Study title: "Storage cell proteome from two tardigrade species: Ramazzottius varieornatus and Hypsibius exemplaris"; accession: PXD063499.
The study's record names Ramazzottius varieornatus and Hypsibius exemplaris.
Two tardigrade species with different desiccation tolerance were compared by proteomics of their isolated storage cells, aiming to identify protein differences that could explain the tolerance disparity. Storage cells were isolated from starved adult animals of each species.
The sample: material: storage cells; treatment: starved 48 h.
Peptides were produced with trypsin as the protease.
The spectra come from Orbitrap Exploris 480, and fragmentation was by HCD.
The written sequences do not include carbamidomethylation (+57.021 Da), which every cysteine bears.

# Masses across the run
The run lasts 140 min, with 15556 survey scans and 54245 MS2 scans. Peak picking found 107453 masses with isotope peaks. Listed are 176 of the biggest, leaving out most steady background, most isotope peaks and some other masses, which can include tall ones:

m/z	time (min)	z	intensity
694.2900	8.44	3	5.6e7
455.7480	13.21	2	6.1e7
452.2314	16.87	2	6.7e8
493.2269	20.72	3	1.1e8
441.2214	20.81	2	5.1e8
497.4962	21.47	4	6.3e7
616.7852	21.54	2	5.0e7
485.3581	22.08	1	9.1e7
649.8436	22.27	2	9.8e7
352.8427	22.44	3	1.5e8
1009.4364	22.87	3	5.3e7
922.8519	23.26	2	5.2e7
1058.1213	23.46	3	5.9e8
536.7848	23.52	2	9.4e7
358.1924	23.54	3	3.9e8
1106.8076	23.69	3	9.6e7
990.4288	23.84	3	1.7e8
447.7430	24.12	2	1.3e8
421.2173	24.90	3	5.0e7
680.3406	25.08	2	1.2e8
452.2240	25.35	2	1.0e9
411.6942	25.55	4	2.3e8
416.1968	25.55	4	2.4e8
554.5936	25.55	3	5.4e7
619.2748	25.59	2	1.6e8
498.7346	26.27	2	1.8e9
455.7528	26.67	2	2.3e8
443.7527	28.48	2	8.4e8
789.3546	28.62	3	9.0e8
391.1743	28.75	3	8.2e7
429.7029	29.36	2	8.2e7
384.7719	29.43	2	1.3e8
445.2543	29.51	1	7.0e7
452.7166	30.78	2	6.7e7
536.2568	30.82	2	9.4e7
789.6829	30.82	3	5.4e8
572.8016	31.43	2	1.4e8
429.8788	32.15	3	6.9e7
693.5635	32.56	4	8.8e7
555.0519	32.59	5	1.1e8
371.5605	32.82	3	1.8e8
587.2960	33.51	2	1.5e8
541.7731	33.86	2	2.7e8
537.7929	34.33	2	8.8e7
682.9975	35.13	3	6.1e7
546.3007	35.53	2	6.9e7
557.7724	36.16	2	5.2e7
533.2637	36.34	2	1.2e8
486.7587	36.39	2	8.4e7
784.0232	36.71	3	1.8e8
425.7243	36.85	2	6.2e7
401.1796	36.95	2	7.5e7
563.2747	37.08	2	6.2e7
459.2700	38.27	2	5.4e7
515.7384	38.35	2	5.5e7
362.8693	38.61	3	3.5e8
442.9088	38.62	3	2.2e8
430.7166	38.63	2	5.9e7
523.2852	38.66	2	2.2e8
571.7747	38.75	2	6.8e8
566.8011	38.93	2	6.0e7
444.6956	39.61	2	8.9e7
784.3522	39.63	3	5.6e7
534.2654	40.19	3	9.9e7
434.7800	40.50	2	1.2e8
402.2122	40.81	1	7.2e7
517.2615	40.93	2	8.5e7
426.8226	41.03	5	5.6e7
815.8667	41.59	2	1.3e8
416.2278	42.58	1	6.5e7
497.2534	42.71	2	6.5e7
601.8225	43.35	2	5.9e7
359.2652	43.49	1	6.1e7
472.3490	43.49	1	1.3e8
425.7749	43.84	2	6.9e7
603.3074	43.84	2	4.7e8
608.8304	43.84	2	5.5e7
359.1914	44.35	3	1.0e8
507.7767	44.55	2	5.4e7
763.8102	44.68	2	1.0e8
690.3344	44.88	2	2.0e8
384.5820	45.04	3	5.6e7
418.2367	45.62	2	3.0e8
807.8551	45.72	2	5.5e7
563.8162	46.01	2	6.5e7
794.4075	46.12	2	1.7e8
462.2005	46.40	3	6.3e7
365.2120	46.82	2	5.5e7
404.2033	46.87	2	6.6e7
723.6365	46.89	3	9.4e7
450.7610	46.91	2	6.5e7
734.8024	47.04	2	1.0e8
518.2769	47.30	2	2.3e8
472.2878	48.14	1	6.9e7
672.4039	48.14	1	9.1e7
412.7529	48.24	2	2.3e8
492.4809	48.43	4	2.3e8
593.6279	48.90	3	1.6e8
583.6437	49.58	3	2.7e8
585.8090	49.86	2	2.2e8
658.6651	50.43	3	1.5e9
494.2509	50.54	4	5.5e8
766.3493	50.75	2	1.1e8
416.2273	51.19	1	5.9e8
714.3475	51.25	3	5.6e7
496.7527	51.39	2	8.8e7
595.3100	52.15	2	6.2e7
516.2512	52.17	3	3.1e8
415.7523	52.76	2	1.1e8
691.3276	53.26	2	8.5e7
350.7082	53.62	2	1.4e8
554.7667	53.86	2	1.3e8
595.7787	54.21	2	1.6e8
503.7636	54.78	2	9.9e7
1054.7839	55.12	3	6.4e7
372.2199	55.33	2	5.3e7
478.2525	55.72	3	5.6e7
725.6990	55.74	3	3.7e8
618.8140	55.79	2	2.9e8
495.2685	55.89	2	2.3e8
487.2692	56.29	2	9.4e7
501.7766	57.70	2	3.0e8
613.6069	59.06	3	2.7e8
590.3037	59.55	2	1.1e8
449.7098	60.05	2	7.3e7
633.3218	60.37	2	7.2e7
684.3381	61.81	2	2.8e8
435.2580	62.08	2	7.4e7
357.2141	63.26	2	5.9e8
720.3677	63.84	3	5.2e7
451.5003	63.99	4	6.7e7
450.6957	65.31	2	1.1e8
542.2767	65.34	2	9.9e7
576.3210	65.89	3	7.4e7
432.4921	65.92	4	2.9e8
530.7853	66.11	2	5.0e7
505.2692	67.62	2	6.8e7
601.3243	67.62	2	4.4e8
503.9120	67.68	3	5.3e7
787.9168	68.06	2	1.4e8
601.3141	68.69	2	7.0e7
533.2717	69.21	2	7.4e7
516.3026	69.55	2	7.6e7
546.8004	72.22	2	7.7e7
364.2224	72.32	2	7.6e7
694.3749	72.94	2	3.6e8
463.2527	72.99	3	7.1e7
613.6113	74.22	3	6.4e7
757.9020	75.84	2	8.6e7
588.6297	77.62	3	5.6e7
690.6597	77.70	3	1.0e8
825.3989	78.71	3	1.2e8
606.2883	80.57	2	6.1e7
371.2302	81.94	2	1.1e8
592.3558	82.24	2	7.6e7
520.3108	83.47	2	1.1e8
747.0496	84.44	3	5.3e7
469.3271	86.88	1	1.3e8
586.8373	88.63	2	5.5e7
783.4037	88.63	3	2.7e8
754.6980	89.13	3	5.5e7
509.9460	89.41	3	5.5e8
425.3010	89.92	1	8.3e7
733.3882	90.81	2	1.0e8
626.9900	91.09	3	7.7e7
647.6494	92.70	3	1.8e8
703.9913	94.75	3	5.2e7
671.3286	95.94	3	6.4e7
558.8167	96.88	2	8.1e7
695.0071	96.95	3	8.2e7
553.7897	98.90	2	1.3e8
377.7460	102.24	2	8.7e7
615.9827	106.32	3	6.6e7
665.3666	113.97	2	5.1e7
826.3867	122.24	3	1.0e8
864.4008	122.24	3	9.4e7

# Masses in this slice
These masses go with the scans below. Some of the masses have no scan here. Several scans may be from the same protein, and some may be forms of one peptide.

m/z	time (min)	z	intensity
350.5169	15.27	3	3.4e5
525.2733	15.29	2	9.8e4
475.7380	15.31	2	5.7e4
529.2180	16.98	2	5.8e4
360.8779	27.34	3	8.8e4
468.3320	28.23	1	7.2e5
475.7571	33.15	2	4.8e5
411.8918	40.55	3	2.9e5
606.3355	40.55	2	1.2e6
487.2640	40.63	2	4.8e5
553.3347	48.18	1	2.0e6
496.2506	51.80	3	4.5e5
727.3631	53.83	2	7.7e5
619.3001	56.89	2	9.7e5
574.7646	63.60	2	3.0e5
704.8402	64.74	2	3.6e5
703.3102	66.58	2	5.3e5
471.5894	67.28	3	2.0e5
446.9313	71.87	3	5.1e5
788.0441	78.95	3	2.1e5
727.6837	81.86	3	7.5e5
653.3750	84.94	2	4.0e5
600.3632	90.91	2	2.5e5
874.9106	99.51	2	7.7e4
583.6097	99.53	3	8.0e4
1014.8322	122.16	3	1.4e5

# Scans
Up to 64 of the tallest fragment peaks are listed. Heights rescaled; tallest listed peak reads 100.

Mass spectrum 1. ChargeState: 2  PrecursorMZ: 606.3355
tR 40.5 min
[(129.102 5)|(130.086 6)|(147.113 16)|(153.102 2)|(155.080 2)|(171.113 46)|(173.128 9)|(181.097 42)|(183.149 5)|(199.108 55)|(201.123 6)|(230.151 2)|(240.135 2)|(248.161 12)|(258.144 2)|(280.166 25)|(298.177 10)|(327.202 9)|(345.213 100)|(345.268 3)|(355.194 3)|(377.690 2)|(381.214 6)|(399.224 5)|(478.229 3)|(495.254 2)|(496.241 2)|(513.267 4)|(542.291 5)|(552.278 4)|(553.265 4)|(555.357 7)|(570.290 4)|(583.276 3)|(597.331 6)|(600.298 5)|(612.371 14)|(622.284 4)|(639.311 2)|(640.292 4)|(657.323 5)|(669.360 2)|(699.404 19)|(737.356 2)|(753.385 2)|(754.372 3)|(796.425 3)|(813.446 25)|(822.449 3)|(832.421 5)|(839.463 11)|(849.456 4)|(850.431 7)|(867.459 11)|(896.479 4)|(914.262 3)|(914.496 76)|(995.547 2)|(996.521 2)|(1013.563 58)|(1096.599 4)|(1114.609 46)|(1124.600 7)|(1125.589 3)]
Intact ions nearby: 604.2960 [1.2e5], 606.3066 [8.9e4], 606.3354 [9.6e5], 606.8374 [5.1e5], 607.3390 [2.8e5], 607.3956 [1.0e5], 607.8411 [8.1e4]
Annotation:
y1: 147.113
y2: 248.161
y3: 345.213
y6: 612.371
y7: 699.404
y8: 813.446
y9: 914.496
y10: 1013.563
y11: 1114.609
b2: 199.108
b3: 298.177
b4: 399.224
b5: 513.267
b6: 600.298
b7: 657.323
b8: 754.372
b9: 867.459
y1-H2O: 129.102
y1-NH3: 130.086
y2-H2O: 230.151
y3-H2O: 327.202
y8-NH3: 796.425
y9-H2O: 896.479
y10-H2O: 995.547
y11-H2O: 1096.599
b2-H2O: 181.097
b3-H2O: 280.166
b4-H2O: 381.214
b5-H2O: 495.254
b5-NH3: 496.241
b6-NH3: 583.276
b7-H2O: 639.311
b7-NH3: 640.292
b9-NH3: 850.431
a2: 171.113
a9: 839.463
prec-H2O++: 597.331
int. GP: 155.080
int. TV-CO: 173.128
int. TV: 201.123
Match: PTVTNSGPIPTK (99%)
Protein: Glucose-6-phosphate 1-dehydrogenase (RvY_05082-1, A0A1D1UTU6)

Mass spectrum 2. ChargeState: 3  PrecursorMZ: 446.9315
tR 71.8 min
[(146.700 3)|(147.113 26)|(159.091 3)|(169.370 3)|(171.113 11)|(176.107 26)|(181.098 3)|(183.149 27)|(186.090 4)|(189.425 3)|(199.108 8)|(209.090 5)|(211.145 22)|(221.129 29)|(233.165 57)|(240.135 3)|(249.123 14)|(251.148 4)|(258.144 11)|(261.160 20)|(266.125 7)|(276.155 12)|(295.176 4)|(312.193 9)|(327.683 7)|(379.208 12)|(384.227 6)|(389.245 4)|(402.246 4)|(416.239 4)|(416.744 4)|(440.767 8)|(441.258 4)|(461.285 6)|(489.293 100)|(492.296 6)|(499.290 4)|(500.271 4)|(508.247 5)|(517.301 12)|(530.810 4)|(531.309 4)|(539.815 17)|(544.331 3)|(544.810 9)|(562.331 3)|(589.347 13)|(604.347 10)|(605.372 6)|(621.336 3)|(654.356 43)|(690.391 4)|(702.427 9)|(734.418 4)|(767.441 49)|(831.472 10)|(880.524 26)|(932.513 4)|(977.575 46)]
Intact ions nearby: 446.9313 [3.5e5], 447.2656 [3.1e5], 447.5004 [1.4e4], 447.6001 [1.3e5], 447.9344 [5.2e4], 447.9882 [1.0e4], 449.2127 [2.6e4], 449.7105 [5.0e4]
Annotation:
y1: 147.113
y2: 276.155
y3: 389.245
y4: 517.301
y5: 654.356
y5++: 327.683
y6: 767.441
y6++: 384.227
y7: 880.524
y7++: 440.767
y8: 977.575
y8++: 489.293
y9++: 539.815
b2: 261.160
y2-H2O: 258.144
y4-H2O: 499.290
y4-NH3: 500.271
y9-H2O++: 530.810
y9-NH3++: 531.309
y10-H2O++: 604.347
a2: 233.165
prec-NH3+++: 441.258
int. TP-CO: 171.113
int. TP-H2O: 181.098
int. PL-CO: 183.149
int. TP: 199.108
int. PL: 211.145
int. FT-CO: 221.129
int. FT: 249.123
int. HQ: 266.125
int. TPL: 312.193
int. LHQ: 379.208
int. PLLH: 461.285
int. LLHQ: 492.296
int. PLLHQ: 589.347
int. PLLHQI: 702.427
Match: IFTPLLHQIEK (99%)
Protein: Glucose-6-phosphate 1-dehydrogenase (RvY_05082-1, A0A1D1UTU6)

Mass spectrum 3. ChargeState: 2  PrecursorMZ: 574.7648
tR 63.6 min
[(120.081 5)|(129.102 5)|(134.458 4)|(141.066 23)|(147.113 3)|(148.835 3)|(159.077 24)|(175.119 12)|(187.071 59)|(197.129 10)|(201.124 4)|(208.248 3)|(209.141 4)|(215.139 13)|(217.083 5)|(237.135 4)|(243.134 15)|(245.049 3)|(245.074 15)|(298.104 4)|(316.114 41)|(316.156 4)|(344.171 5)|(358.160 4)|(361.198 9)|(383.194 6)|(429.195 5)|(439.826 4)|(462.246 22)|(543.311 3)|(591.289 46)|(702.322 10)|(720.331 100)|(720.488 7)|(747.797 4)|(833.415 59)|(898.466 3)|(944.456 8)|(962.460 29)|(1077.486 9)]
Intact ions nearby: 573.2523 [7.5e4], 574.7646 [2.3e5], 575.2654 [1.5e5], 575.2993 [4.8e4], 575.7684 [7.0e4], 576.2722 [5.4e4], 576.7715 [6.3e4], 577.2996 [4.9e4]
Annotation:
y1: 175.119
y2: 361.198
y3: 462.246
y4: 591.289
y5: 720.331
y6: 833.415
y7: 962.460
y8: 1077.486
b2: 187.071
b3: 316.114
b4: 429.195
y2-NH3: 344.171
y5-H2O: 702.322
y7-H2O: 944.456
b3-H2O: 298.104
a2: 159.077
int. EL-CO: 215.139
int. EL: 243.134
int. DEL: 358.160
Match: ADELEETWR (99%)
Protein: Glucose-6-phosphate 1-dehydrogenase (RvY_05082-1, A0A1D1UTU6)

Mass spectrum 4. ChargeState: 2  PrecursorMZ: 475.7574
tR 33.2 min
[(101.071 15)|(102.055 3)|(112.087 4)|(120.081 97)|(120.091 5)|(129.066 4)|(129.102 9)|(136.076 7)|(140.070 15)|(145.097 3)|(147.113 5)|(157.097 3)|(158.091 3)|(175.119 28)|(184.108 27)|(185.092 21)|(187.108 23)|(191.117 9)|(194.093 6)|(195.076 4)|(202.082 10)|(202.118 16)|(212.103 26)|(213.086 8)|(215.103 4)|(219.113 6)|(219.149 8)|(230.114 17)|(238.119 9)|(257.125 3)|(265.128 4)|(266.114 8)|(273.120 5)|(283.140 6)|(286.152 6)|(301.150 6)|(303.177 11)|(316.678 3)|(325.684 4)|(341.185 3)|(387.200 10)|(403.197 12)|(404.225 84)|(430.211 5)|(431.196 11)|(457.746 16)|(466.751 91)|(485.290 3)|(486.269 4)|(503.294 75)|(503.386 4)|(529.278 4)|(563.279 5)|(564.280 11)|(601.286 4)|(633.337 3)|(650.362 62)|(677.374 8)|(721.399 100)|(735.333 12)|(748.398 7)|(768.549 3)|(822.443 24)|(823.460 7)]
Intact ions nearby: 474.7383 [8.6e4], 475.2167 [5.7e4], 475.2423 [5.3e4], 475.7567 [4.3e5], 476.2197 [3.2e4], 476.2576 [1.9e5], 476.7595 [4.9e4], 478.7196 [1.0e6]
Annotation:
y1: 175.119
y2: 303.177
y3: 404.225
y4: 503.294
y5: 650.362
y5++: 325.684
y6: 721.399
y7: 822.443
b2: 230.114
b3: 301.150
y1-NH3: 158.091
y2-NH3: 286.152
y3-NH3: 387.200
y4-NH3: 486.269
y5-NH3: 633.337
y5-H2O++: 316.678
b2-H2O: 212.103
b2-NH3: 213.086
b3-H2O: 283.140
b4-H2O: 430.211
b4-NH3: 431.196
b5-H2O: 529.278
a1: 101.071
a2: 202.118
prec-H2O++: 466.751
int. AF-CO: 191.117
int. AF: 219.113
imm R-NH3: 112.087
imm F: 120.081
Match: QTAFVTQR (99%)
Protein: ATP synthase F(0) complex subunit e, mitochondrial (RvY_07380-1, A0A1D1V543)

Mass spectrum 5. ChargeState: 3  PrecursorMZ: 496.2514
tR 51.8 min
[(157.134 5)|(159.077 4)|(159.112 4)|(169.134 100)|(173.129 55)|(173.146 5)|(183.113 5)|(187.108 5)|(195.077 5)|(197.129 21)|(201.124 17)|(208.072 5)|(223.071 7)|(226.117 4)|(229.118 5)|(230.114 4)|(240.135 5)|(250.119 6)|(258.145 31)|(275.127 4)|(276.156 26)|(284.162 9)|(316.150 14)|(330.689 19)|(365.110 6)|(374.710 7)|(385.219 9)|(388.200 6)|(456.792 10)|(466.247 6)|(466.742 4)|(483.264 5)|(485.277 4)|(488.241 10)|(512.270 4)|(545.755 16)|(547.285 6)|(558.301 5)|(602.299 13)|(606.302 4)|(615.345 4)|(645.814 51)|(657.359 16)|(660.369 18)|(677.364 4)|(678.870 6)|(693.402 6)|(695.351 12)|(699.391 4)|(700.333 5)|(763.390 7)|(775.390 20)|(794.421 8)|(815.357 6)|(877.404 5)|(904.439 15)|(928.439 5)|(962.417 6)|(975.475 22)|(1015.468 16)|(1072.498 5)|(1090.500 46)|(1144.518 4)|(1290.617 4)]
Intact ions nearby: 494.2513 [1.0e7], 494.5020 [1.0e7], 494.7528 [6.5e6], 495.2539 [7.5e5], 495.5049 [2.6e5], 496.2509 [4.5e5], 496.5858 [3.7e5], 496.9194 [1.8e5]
Annotation:
y2: 276.156
y4: 547.285
y5: 660.369
y5++: 330.689
y6: 775.390
y6++: 388.200
y7: 904.439
y8: 975.475
y8++: 488.241
y9: 1090.500
y9++: 545.755
y10++: 602.299
y11: 1290.617
y11++: 645.814
y12++: 695.351
b2: 197.129
b3: 284.162
b5: 512.270
b11++: 606.302
y2-H2O: 258.145
y9-H2O: 1072.498
a2: 169.134
int. VS-CO: 159.112
int. SL-CO: 173.129
int. SL-H2O: 183.113
int. VS: 187.108
int. SL: 201.124
int. LD: 229.118
int. SLD: 316.150
int. DIR: 385.219
Match: PVSLDAEDIRDEK (99%)
Protein: Glucose-6-phosphate 1-dehydrogenase (RvY_05082-1, A0A1D1UTU6)

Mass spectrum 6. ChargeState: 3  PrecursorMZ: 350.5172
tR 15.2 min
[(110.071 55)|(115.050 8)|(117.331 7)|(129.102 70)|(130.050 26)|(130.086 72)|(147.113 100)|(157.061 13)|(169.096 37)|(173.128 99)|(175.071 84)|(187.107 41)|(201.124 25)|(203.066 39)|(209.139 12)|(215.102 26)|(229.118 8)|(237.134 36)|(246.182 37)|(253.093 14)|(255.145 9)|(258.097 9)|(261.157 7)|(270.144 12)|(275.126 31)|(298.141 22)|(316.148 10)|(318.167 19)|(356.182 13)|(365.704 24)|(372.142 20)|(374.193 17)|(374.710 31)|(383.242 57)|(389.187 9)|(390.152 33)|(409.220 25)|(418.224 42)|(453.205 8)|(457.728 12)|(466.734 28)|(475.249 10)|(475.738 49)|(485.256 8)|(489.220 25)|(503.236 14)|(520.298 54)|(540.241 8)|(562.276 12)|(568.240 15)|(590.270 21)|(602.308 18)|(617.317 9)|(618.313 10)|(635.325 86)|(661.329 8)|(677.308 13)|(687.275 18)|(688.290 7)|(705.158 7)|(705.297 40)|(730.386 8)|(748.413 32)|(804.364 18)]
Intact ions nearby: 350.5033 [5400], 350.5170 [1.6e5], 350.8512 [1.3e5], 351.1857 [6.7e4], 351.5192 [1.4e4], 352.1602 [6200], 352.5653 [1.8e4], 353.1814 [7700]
Annotation:
y1: 147.113
y2: 246.182
y3: 383.242
y4: 520.298
y5: 635.325
y5++: 318.167
y6: 748.413
y6++: 374.710
y7++: 418.224
y8++: 475.738
b2: 215.102
b7: 804.364
y1-H2O: 129.102
y1-NH3: 130.086
y5-H2O: 617.317
y6-H2O++: 365.704
y7-H2O++: 409.220
y8-H2O++: 466.734
a2: 187.107
int. SL-CO: 173.128
int. DS-CO: 175.071
int. SL: 201.124
int. DS: 203.066
int. HV-CO: 209.139
int. LD: 229.118
int. HV: 237.134
int. DH: 253.093
int. HH: 275.126
int. DSL-H2O: 298.141
int. DSL: 316.148
int. HHV: 374.193
int. DHH: 390.152
int. DHHV: 489.220
int. LDHH: 503.236
imm H: 110.071
Match: VDSLDHHVK (99%)
Protein: hydroxyacylglutathione hydrolase (RvY_13718-1, A0A1D1VNV0)

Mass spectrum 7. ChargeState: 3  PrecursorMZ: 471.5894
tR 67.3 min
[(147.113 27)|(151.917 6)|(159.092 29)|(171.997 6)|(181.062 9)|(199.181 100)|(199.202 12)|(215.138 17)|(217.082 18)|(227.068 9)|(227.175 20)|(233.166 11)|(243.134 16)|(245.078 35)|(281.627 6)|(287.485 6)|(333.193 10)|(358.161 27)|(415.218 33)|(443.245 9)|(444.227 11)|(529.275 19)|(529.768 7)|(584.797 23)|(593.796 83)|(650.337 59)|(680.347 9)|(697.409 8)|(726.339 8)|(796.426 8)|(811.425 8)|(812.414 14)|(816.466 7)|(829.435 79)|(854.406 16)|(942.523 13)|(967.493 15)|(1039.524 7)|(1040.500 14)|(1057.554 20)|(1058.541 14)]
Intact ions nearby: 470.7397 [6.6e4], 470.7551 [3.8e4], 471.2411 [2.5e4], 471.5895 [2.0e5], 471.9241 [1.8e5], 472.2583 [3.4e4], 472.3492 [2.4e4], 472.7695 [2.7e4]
Annotation:
y1: 147.113
y2: 333.193
y6: 829.435
y6++: 415.218
y7: 942.523
y8: 1057.554
y8++: 529.275
y9++: 593.796
y10++: 650.337
b2: 227.175
y3-NH3: 444.227
y6-H2O: 811.425
y6-NH3: 812.414
y8-H2O: 1039.524
y8-NH3: 1040.500
y9-H2O++: 584.797
a2: 199.181
int. LE-CO: 215.138
int. ED-CO: 217.082
int. ED-H2O: 227.068
int. LE: 243.134
int. ED: 245.078
int. LED: 358.161
imm W: 159.092
Match: LLEDIPRDQWK (99%)
Protein: Glucose-6-phosphate 1-dehydrogenase (RvY_05082-1, A0A1D1UTU6)

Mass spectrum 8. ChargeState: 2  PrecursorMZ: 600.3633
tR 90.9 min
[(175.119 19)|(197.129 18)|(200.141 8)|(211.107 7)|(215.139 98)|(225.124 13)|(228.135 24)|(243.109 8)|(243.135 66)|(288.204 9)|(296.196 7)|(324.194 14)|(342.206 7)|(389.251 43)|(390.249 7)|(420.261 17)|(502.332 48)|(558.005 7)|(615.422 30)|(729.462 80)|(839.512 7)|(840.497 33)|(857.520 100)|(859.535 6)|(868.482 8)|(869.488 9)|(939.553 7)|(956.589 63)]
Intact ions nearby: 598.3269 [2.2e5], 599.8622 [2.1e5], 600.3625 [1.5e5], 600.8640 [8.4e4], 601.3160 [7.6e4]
Annotation:
y1: 175.119
y2: 288.204
y3: 389.251
y4: 502.332
y5: 615.422
y6: 729.462
y7: 857.520
y8: 956.589
b2: 243.135
b3: 342.206
y7-H2O: 839.512
y7-NH3: 840.497
y7-H2O++: 420.261
y8-NH3: 939.553
b2-H2O: 225.124
b3-H2O: 324.194
a2: 215.139
int. VQ-CO: 200.141
int. VQ: 228.135
int. QN: 243.109
Match: ELVQNLITLR selected as M+1 (50%) or ELVQNLLTLR selected as M+1 (50%)
Leucine and isoleucine cannot be told apart here.
Protein: Glucose-6-phosphate 1-dehydrogenase (RvY_05082-1, A0A1D1UTU6)

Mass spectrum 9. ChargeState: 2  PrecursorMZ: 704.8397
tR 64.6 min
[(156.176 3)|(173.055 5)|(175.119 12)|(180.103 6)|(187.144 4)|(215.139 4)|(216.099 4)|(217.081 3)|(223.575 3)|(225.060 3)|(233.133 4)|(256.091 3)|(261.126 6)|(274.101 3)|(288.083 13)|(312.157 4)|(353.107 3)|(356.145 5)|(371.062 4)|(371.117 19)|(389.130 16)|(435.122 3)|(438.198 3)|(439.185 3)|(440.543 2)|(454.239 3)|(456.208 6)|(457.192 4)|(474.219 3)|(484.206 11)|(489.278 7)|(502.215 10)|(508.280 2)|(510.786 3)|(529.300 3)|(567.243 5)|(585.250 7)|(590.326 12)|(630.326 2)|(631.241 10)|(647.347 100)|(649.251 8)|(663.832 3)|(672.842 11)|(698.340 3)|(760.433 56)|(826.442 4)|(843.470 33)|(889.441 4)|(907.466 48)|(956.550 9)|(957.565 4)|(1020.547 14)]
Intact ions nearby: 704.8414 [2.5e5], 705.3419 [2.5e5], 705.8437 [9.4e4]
Annotation:
y1: 175.119
y4: 489.278
y5: 590.326
y6: 647.347
y7: 760.433
y8: 907.466
y8++: 454.239
y9: 1020.547
b2: 173.055
b3: 288.083
b4: 389.130
b5: 502.215
b6: 649.251
y6-NH3: 630.326
y8-CH4SO: 843.470
y9-CH4SO: 956.550
b4-H2O: 371.117
b5-H2O: 484.206
b6-CH4SO: 585.250
b6-H2O: 631.241
b7-CH4SO: 698.340
a5: 474.219
prec-CH4SO++: 672.842
int. TL-CO: 187.144
int. TL: 215.139
int. TN: 216.099
int. DT: 217.081
int. LM(ox)-CO: 233.133
int. LM(ox): 261.126
Match: DGDTLM(ox)IGTTNVR (99%)
Protein: hydroxyacylglutathione hydrolase (RvY_13718-1, A0A1D1VNV0)

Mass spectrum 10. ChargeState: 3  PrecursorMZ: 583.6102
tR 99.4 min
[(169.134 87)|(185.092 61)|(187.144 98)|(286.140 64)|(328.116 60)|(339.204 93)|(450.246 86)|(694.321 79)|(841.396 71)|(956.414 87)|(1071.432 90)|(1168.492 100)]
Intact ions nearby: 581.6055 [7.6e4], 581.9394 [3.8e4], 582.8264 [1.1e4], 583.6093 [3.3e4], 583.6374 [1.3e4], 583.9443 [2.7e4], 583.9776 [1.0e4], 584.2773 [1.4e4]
Annotation:
y3: 450.246
y5: 694.321
y6: 841.396
y7: 956.414
y8: 1071.432
y9: 1168.492
b3: 286.140
int. PDD: 328.116
Match: EVGVPVPDDFEDQFR (99%)
Protein: ATP synthase F(0) complex subunit e, mitochondrial (RvY_07380-1, A0A1D1V543)

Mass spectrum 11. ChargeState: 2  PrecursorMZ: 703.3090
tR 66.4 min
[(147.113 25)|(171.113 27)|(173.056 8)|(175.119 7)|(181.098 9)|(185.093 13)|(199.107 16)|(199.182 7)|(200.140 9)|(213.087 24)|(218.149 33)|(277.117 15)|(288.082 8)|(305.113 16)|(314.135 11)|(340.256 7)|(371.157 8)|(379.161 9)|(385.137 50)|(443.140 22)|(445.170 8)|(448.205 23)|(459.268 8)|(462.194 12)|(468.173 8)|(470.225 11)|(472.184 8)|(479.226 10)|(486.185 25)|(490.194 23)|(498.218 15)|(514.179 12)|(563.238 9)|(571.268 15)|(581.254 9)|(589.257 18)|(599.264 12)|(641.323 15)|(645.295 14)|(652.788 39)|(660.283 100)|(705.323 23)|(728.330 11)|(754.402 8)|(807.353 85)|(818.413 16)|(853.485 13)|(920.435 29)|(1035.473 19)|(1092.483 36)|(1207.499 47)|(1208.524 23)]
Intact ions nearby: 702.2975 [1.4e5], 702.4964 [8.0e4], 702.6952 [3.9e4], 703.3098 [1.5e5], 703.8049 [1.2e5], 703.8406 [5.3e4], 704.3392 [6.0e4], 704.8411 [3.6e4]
Annotation:
y1: 147.113
y2: 218.149
y4: 448.205
y5: 563.238
y6: 660.283
y7: 807.353
y8: 920.435
y9: 1035.473
y10: 1092.483
y11: 1207.499
y12++: 652.788
b2: 199.107
b3: 314.135
b4: 371.157
b5: 486.185
b6: 599.264
y2-H2O: 200.140
b2-H2O: 181.098
b5-H2O: 468.173
b6-H2O: 581.254
b7-H2O: 728.330
a2: 171.113
a6: 571.268
int. DG: 173.056
int. PD-CO: 185.093
int. PD: 213.087
int. DGD: 288.082
int. PDGD: 385.137
int. PDDD: 443.140
int. PDGDI: 498.218
int. PDDDA: 514.179
Match: TPDGDIFPDDDAK (99%)
Protein: Glucose-6-phosphate 1-dehydrogenase (RvY_05082-1, A0A1D1UTU6)

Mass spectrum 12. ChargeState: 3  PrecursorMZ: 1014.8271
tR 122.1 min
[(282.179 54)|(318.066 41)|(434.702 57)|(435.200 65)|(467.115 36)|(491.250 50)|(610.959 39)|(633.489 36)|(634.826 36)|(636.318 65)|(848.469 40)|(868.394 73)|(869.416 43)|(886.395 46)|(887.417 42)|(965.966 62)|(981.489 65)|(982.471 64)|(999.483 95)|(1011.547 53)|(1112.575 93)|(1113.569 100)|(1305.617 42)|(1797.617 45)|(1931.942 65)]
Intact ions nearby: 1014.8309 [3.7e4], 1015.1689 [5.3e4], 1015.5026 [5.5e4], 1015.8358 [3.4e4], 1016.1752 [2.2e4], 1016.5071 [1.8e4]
Annotation:
y6: 636.318
y8: 848.469
y9: 1011.547
y11: 1305.617
y17++: 965.966
b8: 886.395
b9: 999.483
b10: 1112.575
b16++: 869.416
b8-H2O: 868.394
b8-H2O++: 434.702
b8-NH3++: 435.200
b9-H2O: 981.489
b9-NH3: 982.471
b9-H2O++: 491.250
int. LPA: 282.179
b10 M+1: 1113.569
Match: HADNFTVTILPALDDNFM(ox)YVITDTATK (90%)
Protein: hydroxyacylglutathione hydrolase (RvY_13718-1, A0A1D1VNV0)

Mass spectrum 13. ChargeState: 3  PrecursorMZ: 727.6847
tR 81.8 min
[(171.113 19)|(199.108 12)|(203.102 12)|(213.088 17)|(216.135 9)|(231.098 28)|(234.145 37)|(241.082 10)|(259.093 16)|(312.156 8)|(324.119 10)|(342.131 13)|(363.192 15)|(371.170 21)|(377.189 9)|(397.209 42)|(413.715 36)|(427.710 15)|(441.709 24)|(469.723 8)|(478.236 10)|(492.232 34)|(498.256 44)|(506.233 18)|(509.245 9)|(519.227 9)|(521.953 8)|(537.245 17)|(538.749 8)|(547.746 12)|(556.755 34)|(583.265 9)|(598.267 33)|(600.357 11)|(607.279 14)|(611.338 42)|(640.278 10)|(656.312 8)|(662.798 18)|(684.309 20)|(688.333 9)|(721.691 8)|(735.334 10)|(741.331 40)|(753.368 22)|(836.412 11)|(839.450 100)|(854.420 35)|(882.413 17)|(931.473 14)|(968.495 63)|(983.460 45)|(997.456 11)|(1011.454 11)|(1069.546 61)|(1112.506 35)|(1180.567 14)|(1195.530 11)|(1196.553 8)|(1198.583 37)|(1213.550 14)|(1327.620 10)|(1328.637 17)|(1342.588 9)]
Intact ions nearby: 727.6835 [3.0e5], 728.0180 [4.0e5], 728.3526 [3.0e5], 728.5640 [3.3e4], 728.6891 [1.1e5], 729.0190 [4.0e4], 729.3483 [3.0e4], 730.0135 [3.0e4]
Annotation:
y2: 234.145
y3: 397.209
y4: 498.256
y5: 611.338
y7: 839.450
y8: 968.495
y9: 1069.546
y10: 1198.583
y11: 1327.620
b2: 199.108
b5: 537.245
b6: 684.309
b7: 741.331
b7++: 371.170
b8: 854.420
b8++: 427.710
b9: 983.460
b9++: 492.232
b10: 1112.506
b10++: 556.755
b11: 1213.550
b11++: 607.279
b12: 1342.588
y2-H2O: 216.135
y10-H2O: 1180.567
b5-H2O: 519.227
b8-H2O: 836.412
b10-H2O++: 547.746
b11-H2O: 1195.530
b11-H2O++: 598.267
b12-H2O++: 662.798
a2: 171.113
a5: 509.245
a6: 656.312
int. ET-CO: 203.102
int. ET-H2O: 213.088
int. ET: 231.098
int. EE-H2O: 241.082
int. EE: 259.093
int. PNSHF: 583.265
Match: TPNSHFGIEETELDLTYSK (99%)
Protein: Glucose-6-phosphate 1-dehydrogenase (RvY_05082-1, A0A1D1UTU6)

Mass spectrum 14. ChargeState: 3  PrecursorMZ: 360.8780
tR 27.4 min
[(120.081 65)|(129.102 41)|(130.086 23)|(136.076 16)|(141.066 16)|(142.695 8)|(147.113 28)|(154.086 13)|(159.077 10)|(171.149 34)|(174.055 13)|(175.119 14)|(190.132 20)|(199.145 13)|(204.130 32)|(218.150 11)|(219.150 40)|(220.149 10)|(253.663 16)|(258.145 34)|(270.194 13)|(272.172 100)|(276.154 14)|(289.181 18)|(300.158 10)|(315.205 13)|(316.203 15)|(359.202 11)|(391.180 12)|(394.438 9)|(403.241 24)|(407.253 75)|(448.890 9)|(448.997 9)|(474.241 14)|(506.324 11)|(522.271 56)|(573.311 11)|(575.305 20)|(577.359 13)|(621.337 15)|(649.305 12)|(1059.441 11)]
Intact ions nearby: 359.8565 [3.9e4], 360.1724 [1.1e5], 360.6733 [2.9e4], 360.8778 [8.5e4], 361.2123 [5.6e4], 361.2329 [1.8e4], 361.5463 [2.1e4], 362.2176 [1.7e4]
Annotation:
y1: 147.113
y2: 276.154
y3: 391.180
y5: 575.305
b2: 270.194
b3: 407.253
b3++: 204.130
b4: 506.324
b4++: 253.663
b5: 577.359
b5++: 289.181
b7++: 403.241
y1-H2O: 129.102
y1-NH3: 130.086
y2-H2O: 258.145
int. ALD: 300.158
Match: RLHVALDEK (99%)
Protein: Glucose-6-phosphate 1-dehydrogenase (RvY_05082-1, A0A1D1UTU6)

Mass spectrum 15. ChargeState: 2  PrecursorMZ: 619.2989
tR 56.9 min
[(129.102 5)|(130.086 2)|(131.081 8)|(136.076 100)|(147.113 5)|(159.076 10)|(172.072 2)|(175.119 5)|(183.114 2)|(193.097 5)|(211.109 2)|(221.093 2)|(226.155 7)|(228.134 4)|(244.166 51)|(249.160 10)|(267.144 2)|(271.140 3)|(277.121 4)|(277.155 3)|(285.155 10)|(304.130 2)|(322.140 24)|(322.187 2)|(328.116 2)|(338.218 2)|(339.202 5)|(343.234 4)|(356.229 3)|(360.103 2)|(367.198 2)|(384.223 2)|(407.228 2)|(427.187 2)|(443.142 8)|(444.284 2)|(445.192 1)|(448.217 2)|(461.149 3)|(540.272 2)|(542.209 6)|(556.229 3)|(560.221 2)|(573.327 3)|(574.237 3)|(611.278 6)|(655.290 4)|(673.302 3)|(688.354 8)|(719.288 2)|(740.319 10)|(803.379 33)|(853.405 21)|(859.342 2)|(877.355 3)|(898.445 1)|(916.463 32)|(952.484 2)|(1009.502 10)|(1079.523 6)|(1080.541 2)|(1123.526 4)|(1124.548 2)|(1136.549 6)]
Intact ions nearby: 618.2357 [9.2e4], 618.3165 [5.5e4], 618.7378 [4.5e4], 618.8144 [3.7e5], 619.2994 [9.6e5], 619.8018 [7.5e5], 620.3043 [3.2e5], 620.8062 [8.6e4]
Annotation:
y1: 147.113
y2: 244.166
y3: 343.234
y4: 444.284
y5: 573.327
y6: 688.354
y7: 803.379
y8: 916.463
y9: 1079.523
y9++: 540.272
y10: 1136.549
b2: 159.076
b3: 322.140
y1-H2O: 129.102
y1-NH3: 130.086
y2-H2O: 226.155
y8-H2O: 898.445
b3-H2O: 304.130
b8-H2O: 877.355
a2: 131.081
int. GY-CO: 193.097
int. GY: 221.093
int. YL-CO: 249.160
int. YL: 277.155
int. DDE: 360.103
int. DETV: 445.192
int. DDET: 461.149
imm Y: 136.076
Match: TGYLDDETVPK (99%)
Protein: Glucose-6-phosphate 1-dehydrogenase (RvY_05082-1, A0A1D1UTU6)
Probably mixed in: INGVIEYSADR, 2+, precursor 618.81. Ions: y1 175.119, b2 228.134, b3 285.155, b4 384.223, y4 448.217, y5 611.278, y6 740.319, y7 853.405, y9 1009.502

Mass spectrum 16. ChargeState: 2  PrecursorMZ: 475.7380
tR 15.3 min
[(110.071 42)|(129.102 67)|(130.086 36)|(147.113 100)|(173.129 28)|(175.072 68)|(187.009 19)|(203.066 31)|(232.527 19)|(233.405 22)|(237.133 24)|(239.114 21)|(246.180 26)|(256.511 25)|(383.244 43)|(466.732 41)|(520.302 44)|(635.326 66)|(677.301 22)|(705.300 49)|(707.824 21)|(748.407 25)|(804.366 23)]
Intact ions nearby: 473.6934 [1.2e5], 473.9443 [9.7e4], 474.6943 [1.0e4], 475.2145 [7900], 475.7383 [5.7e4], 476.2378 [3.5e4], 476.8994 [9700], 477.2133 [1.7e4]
Against scan 6, the neutral mass is about 99.07 Da lighter. The peaks in common include scan 6's y1, y2, y3, y4, y5 and y6. Shifted by that mass: scan 6's b7 to 705.300 (b6 here).
Annotation:
y1: 147.113
y2: 246.180
y3: 383.244
y4: 520.302
y5: 635.326
y6: 748.407
b2: 203.066
b6: 705.300
b7: 804.366
y1-H2O: 129.102
y1-NH3: 130.086
a2: 175.072
a6: 677.301
prec-H2O++: 466.732
int. HV: 237.133
imm H: 110.071
Match: DSLDHHVK (99%)
Protein: hydroxyacylglutathione hydrolase (RvY_13718-1, A0A1D1VNV0)

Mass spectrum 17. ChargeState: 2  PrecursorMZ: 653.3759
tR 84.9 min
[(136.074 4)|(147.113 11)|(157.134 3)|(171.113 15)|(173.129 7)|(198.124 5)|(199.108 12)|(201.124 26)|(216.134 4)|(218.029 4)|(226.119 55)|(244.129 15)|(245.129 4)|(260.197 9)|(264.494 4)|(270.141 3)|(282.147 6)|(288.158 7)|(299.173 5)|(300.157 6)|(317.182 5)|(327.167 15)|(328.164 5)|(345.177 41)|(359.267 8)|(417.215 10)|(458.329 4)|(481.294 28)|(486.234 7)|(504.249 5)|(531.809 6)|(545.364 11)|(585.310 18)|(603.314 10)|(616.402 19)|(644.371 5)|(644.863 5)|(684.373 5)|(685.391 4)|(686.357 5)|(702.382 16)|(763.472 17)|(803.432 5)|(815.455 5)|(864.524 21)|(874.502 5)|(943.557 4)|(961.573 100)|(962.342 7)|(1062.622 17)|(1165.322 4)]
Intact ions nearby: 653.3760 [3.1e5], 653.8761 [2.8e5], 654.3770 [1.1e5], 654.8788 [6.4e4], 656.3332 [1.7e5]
Annotation:
y1: 147.113
y2: 260.197
y3: 359.267
y4: 458.329
y5: 545.364
y6: 616.402
y7: 763.472
y8: 864.524
y9: 961.573
y9++: 481.294
y10: 1062.622
y10++: 531.809
b3: 244.129
b4: 345.177
y9-H2O: 943.557
b3-H2O: 226.119
b4-H2O: 327.167
a3: 216.134
a4: 317.182
prec-H2O++: 644.371
prec-NH3++: 644.863
int. TP-CO: 171.113
int. VT-CO: 173.129
int. TP: 199.108
int. VT: 201.124
int. TPT-H2O: 282.147
int. SVT: 288.158
int. TPT: 300.157
int. PTFA: 417.215
int. PTFAS: 504.249
int. PTFASV: 603.314
Match: GSVTPTFASVVLK (99%)
Protein: Glucose-6-phosphate 1-dehydrogenase (RvY_05082-1, A0A1D1UTU6)

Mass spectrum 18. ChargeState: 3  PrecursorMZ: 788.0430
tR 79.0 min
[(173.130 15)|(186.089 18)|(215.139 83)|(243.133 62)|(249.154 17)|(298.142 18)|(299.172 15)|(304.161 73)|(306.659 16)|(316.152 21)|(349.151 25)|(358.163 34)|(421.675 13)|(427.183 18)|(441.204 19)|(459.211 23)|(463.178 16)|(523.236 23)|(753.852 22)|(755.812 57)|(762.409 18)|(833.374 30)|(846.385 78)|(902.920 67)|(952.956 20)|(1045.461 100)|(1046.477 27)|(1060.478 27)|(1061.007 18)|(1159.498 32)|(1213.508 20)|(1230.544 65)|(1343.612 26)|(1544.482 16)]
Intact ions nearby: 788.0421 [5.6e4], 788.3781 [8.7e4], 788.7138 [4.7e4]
Annotation:
y2: 304.161
y7: 833.374
y9: 1045.461
y9++: 523.236
y10: 1159.498
y11: 1230.544
y12: 1343.612
y13++: 753.852
y15++: 846.385
y16++: 902.920
y19++: 1060.478
b2: 243.133
b3: 358.163
b4: 459.211
y11-NH3: 1213.508
b4-H2O: 441.204
a2: 215.139
int. GQ: 186.089
int. DTV-H2O: 298.142
int. LGQ: 299.172
int. DTV: 316.152
int. GQY: 349.151
Match: LEDTVLGQYIANPDGKNDDER (99%)
Protein: Glucose-6-phosphate 1-dehydrogenase (RvY_05082-1, A0A1D1UTU6)

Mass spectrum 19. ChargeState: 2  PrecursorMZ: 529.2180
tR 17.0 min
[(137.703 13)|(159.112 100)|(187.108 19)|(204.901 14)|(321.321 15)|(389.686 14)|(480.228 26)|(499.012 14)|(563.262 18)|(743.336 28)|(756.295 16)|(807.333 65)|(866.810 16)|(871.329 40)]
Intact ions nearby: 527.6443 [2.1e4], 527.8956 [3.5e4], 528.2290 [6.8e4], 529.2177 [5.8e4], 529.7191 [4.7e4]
Annotation:
y4: 480.228
y6: 756.295
y7: 871.329
b2: 187.108
y5-CH4SO: 563.262
y7-CH4SO: 807.333
a2: 159.112
Match: SVDEM(ox)ASM(ox)R (75%)
Protein: hydroxyacylglutathione hydrolase (RvY_13718-1, A0A1D1VNV0), if the peptide is right

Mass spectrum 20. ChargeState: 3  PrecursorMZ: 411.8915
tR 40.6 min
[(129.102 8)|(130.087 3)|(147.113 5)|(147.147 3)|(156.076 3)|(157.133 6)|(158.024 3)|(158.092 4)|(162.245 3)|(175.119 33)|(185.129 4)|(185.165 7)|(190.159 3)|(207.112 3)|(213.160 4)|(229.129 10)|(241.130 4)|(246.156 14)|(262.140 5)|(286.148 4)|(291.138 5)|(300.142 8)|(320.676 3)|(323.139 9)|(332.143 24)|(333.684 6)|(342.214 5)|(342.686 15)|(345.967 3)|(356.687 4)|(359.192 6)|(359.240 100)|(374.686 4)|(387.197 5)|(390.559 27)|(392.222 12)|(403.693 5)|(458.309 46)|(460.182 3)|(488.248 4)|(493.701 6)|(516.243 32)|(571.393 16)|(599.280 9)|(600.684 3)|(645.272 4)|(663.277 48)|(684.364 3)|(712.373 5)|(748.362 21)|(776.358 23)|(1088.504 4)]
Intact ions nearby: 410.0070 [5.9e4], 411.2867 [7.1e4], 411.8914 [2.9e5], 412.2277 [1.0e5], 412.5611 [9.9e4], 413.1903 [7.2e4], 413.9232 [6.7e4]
Annotation:
y1: 175.119
y2: 246.156
y3: 359.240
y4: 458.309
y5: 571.393
b3: 387.197
b4: 516.243
b5: 663.277
b5++: 332.143
b6: 776.358
y1-NH3: 158.092
y2-NH3: 229.129
y3-NH3: 342.214
b2-NH3: 241.130
b5-CH4SO: 599.280
b5-H2O: 645.272
b5-H2O++: 323.139
a4: 488.248
a6: 748.362
prec-CH4SO+++: 390.559
int. LA-CO: 157.133
int. LA: 185.129
int. LV-CO: 185.165
int. LV: 213.160
Match: TREEM(ox)LVLAR (99%)
Protein: ATP synthase F(0) complex subunit e, mitochondrial (RvY_07380-1, A0A1D1V543)

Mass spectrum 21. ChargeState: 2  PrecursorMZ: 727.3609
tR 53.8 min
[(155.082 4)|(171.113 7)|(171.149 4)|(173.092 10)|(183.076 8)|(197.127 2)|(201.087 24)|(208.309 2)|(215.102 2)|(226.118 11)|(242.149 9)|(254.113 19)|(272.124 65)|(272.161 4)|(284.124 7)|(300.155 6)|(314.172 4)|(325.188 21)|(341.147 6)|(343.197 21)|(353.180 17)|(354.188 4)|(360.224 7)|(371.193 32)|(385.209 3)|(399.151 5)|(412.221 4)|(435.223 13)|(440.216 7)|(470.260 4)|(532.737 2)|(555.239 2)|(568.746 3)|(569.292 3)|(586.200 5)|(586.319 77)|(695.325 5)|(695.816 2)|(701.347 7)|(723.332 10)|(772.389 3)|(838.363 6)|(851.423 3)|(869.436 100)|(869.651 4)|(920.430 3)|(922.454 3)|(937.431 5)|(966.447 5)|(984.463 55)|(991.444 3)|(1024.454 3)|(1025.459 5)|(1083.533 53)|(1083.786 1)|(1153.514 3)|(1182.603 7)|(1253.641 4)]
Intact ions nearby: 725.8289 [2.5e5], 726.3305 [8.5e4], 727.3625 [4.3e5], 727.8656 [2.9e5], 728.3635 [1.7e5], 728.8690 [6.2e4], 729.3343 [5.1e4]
Annotation:
y3: 360.224
y5: 586.319
y6: 701.347
y7: 772.389
y8: 869.436
y8++: 435.223
y9: 984.463
y10: 1083.533
y11: 1182.603
y12: 1253.641
b2: 201.087
b3: 272.124
b4: 371.193
b5: 470.260
y3-NH3: 343.197
y5-NH3: 569.292
y8-H2O: 851.423
y9-H2O: 966.447
b2-H2O: 183.076
b3-H2O: 254.113
b4-H2O: 353.180
a2: 173.092
int. AV: 171.113
int. VD: 215.102
int. AAV: 242.149
int. DPA: 284.124
int. VVD: 314.172
int. PEN: 341.147
int. AVVD: 385.209
int. DPAD: 399.151
int. PENV: 440.216
Match: EAAVVDPADPENVK (99%)
Protein: hydroxyacylglutathione hydrolase (RvY_13718-1, A0A1D1VNV0)

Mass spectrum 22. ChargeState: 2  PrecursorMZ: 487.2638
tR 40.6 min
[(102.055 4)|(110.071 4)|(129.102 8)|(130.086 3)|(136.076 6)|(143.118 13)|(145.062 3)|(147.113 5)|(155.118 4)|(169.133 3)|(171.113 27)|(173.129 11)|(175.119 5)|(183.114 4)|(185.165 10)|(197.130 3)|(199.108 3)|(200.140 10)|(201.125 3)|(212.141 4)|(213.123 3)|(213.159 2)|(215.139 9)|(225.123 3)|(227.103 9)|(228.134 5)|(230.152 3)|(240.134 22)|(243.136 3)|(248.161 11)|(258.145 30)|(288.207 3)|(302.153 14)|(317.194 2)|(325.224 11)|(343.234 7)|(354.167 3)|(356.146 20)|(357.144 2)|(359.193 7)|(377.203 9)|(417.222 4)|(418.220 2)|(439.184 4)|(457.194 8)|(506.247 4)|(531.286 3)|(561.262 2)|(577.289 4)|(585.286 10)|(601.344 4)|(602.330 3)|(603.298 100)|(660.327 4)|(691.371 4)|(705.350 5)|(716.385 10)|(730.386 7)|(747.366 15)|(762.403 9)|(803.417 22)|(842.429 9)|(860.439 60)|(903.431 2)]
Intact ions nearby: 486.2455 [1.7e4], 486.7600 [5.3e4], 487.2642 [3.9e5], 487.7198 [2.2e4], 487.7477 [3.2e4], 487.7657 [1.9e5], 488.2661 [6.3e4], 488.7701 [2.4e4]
Annotation:
y1: 147.113
y2: 248.161
y3: 377.203
y4: 506.247
y5: 603.298
y5++: 302.153
y6: 716.385
y7: 803.417
y8: 860.439
b2: 171.113
b3: 258.145
y1-H2O: 129.102
y1-NH3: 130.086
y3-H2O: 359.193
y5-H2O: 585.286
y8-H2O: 842.429
b3-H2O: 240.134
a2: 143.118
a3: 230.152
int. GS: 145.062
int. SL-CO: 173.129
int. SL-H2O: 183.114
int. PE-CO: 199.108
int. SL: 201.125
int. PE: 227.103
int. PEE: 356.146
int. PEET: 457.194
imm E: 102.055
Match: LGSLPEETK (99%)
Protein: hydroxyacylglutathione hydrolase (RvY_13718-1, A0A1D1VNV0)

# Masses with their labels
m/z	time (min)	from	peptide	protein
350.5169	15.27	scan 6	VDSLDHHVK	hydroxyacylglutathione hydrolase (A0A1D1VNV0)
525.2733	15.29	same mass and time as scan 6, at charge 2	VDSLDHHVK	hydroxyacylglutathione hydrolase (A0A1D1VNV0)
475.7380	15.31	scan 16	DSLDHHVK	hydroxyacylglutathione hydrolase (A0A1D1VNV0)
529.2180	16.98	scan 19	SVDEM(ox)ASM(ox)R (uncertain)	hydroxyacylglutathione hydrolase (A0A1D1VNV0), if the peptide is right
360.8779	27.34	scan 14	RLHVALDEK	Glucose-6-phosphate 1-dehydrogenase (A0A1D1UTU6)
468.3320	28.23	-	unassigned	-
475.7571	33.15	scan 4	QTAFVTQR	ATP synthase F(0) complex subunit e, mitochondrial (A0A1D1V543)
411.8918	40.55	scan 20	TREEM(ox)LVLAR	ATP synthase F(0) complex subunit e, mitochondrial (A0A1D1V543)
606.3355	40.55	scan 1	PTVTNSGPIPTK	Glucose-6-phosphate 1-dehydrogenase (A0A1D1UTU6)
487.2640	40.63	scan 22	LGSLPEETK	hydroxyacylglutathione hydrolase (A0A1D1VNV0)
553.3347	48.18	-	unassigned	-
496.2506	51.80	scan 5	PVSLDAEDIRDEK	Glucose-6-phosphate 1-dehydrogenase (A0A1D1UTU6)
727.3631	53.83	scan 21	EAAVVDPADPENVK	hydroxyacylglutathione hydrolase (A0A1D1VNV0)
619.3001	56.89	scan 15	TGYLDDETVPK	Glucose-6-phosphate 1-dehydrogenase (A0A1D1UTU6)
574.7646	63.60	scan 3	ADELEETWR	Glucose-6-phosphate 1-dehydrogenase (A0A1D1UTU6)
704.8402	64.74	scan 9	DGDTLM(ox)IGTTNVR	hydroxyacylglutathione hydrolase (A0A1D1VNV0)
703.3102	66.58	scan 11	TPDGDIFPDDDAK	Glucose-6-phosphate 1-dehydrogenase (A0A1D1UTU6)
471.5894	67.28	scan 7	LLEDIPRDQWK	Glucose-6-phosphate 1-dehydrogenase (A0A1D1UTU6)
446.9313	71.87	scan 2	IFTPLLHQIEK	Glucose-6-phosphate 1-dehydrogenase (A0A1D1UTU6)
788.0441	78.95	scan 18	LEDTVLGQYIANPDGKNDDER	Glucose-6-phosphate 1-dehydrogenase (A0A1D1UTU6)
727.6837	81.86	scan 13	TPNSHFGIEETELDLTYSK	Glucose-6-phosphate 1-dehydrogenase (A0A1D1UTU6)
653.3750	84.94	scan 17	GSVTPTFASVVLK	Glucose-6-phosphate 1-dehydrogenase (A0A1D1UTU6)
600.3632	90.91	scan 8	ELVQNLITLR selected as M+1 (I or L uncertain)	Glucose-6-phosphate 1-dehydrogenase (A0A1D1UTU6)
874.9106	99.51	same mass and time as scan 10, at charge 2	EVGVPVPDDFEDQFR	ATP synthase F(0) complex subunit e, mitochondrial (A0A1D1V543)
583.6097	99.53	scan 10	EVGVPVPDDFEDQFR	ATP synthase F(0) complex subunit e, mitochondrial (A0A1D1V543)
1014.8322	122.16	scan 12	HADNFTVTILPALDDNFM(ox)YVITDTATK	hydroxyacylglutathione hydrolase (A0A1D1VNV0)

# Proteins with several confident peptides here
- Scans 1, 2, 3, 5, 7, 8, 11, 13, 14, 15, 17 and 18: 12 peptides of Glucose-6-phosphate 1-dehydrogenase (RvY_05082-1, A0A1D1UTU6). These scans cover residues 2-13, 28-38, 131-139, 218-227, 288-300, 312-356, 388-400, 422-440 and 469-488 of its 534 residues.
- Scans 4, 10 and 20: 3 peptides of ATP synthase F(0) complex subunit e, mitochondrial (RvY_07380-1, A0A1D1V543). These scans cover residues 19-26 and 98-122 of its 132 residues.
- Scans 6, 9, 12, 16, 21 and 22: 6 peptides of hydroxyacylglutathione hydrolase (RvY_13718-1, A0A1D1VNV0). These scans cover residues 43-83, 128-149 and 204-212 of its 288 residues. Scan 19 may belong here too.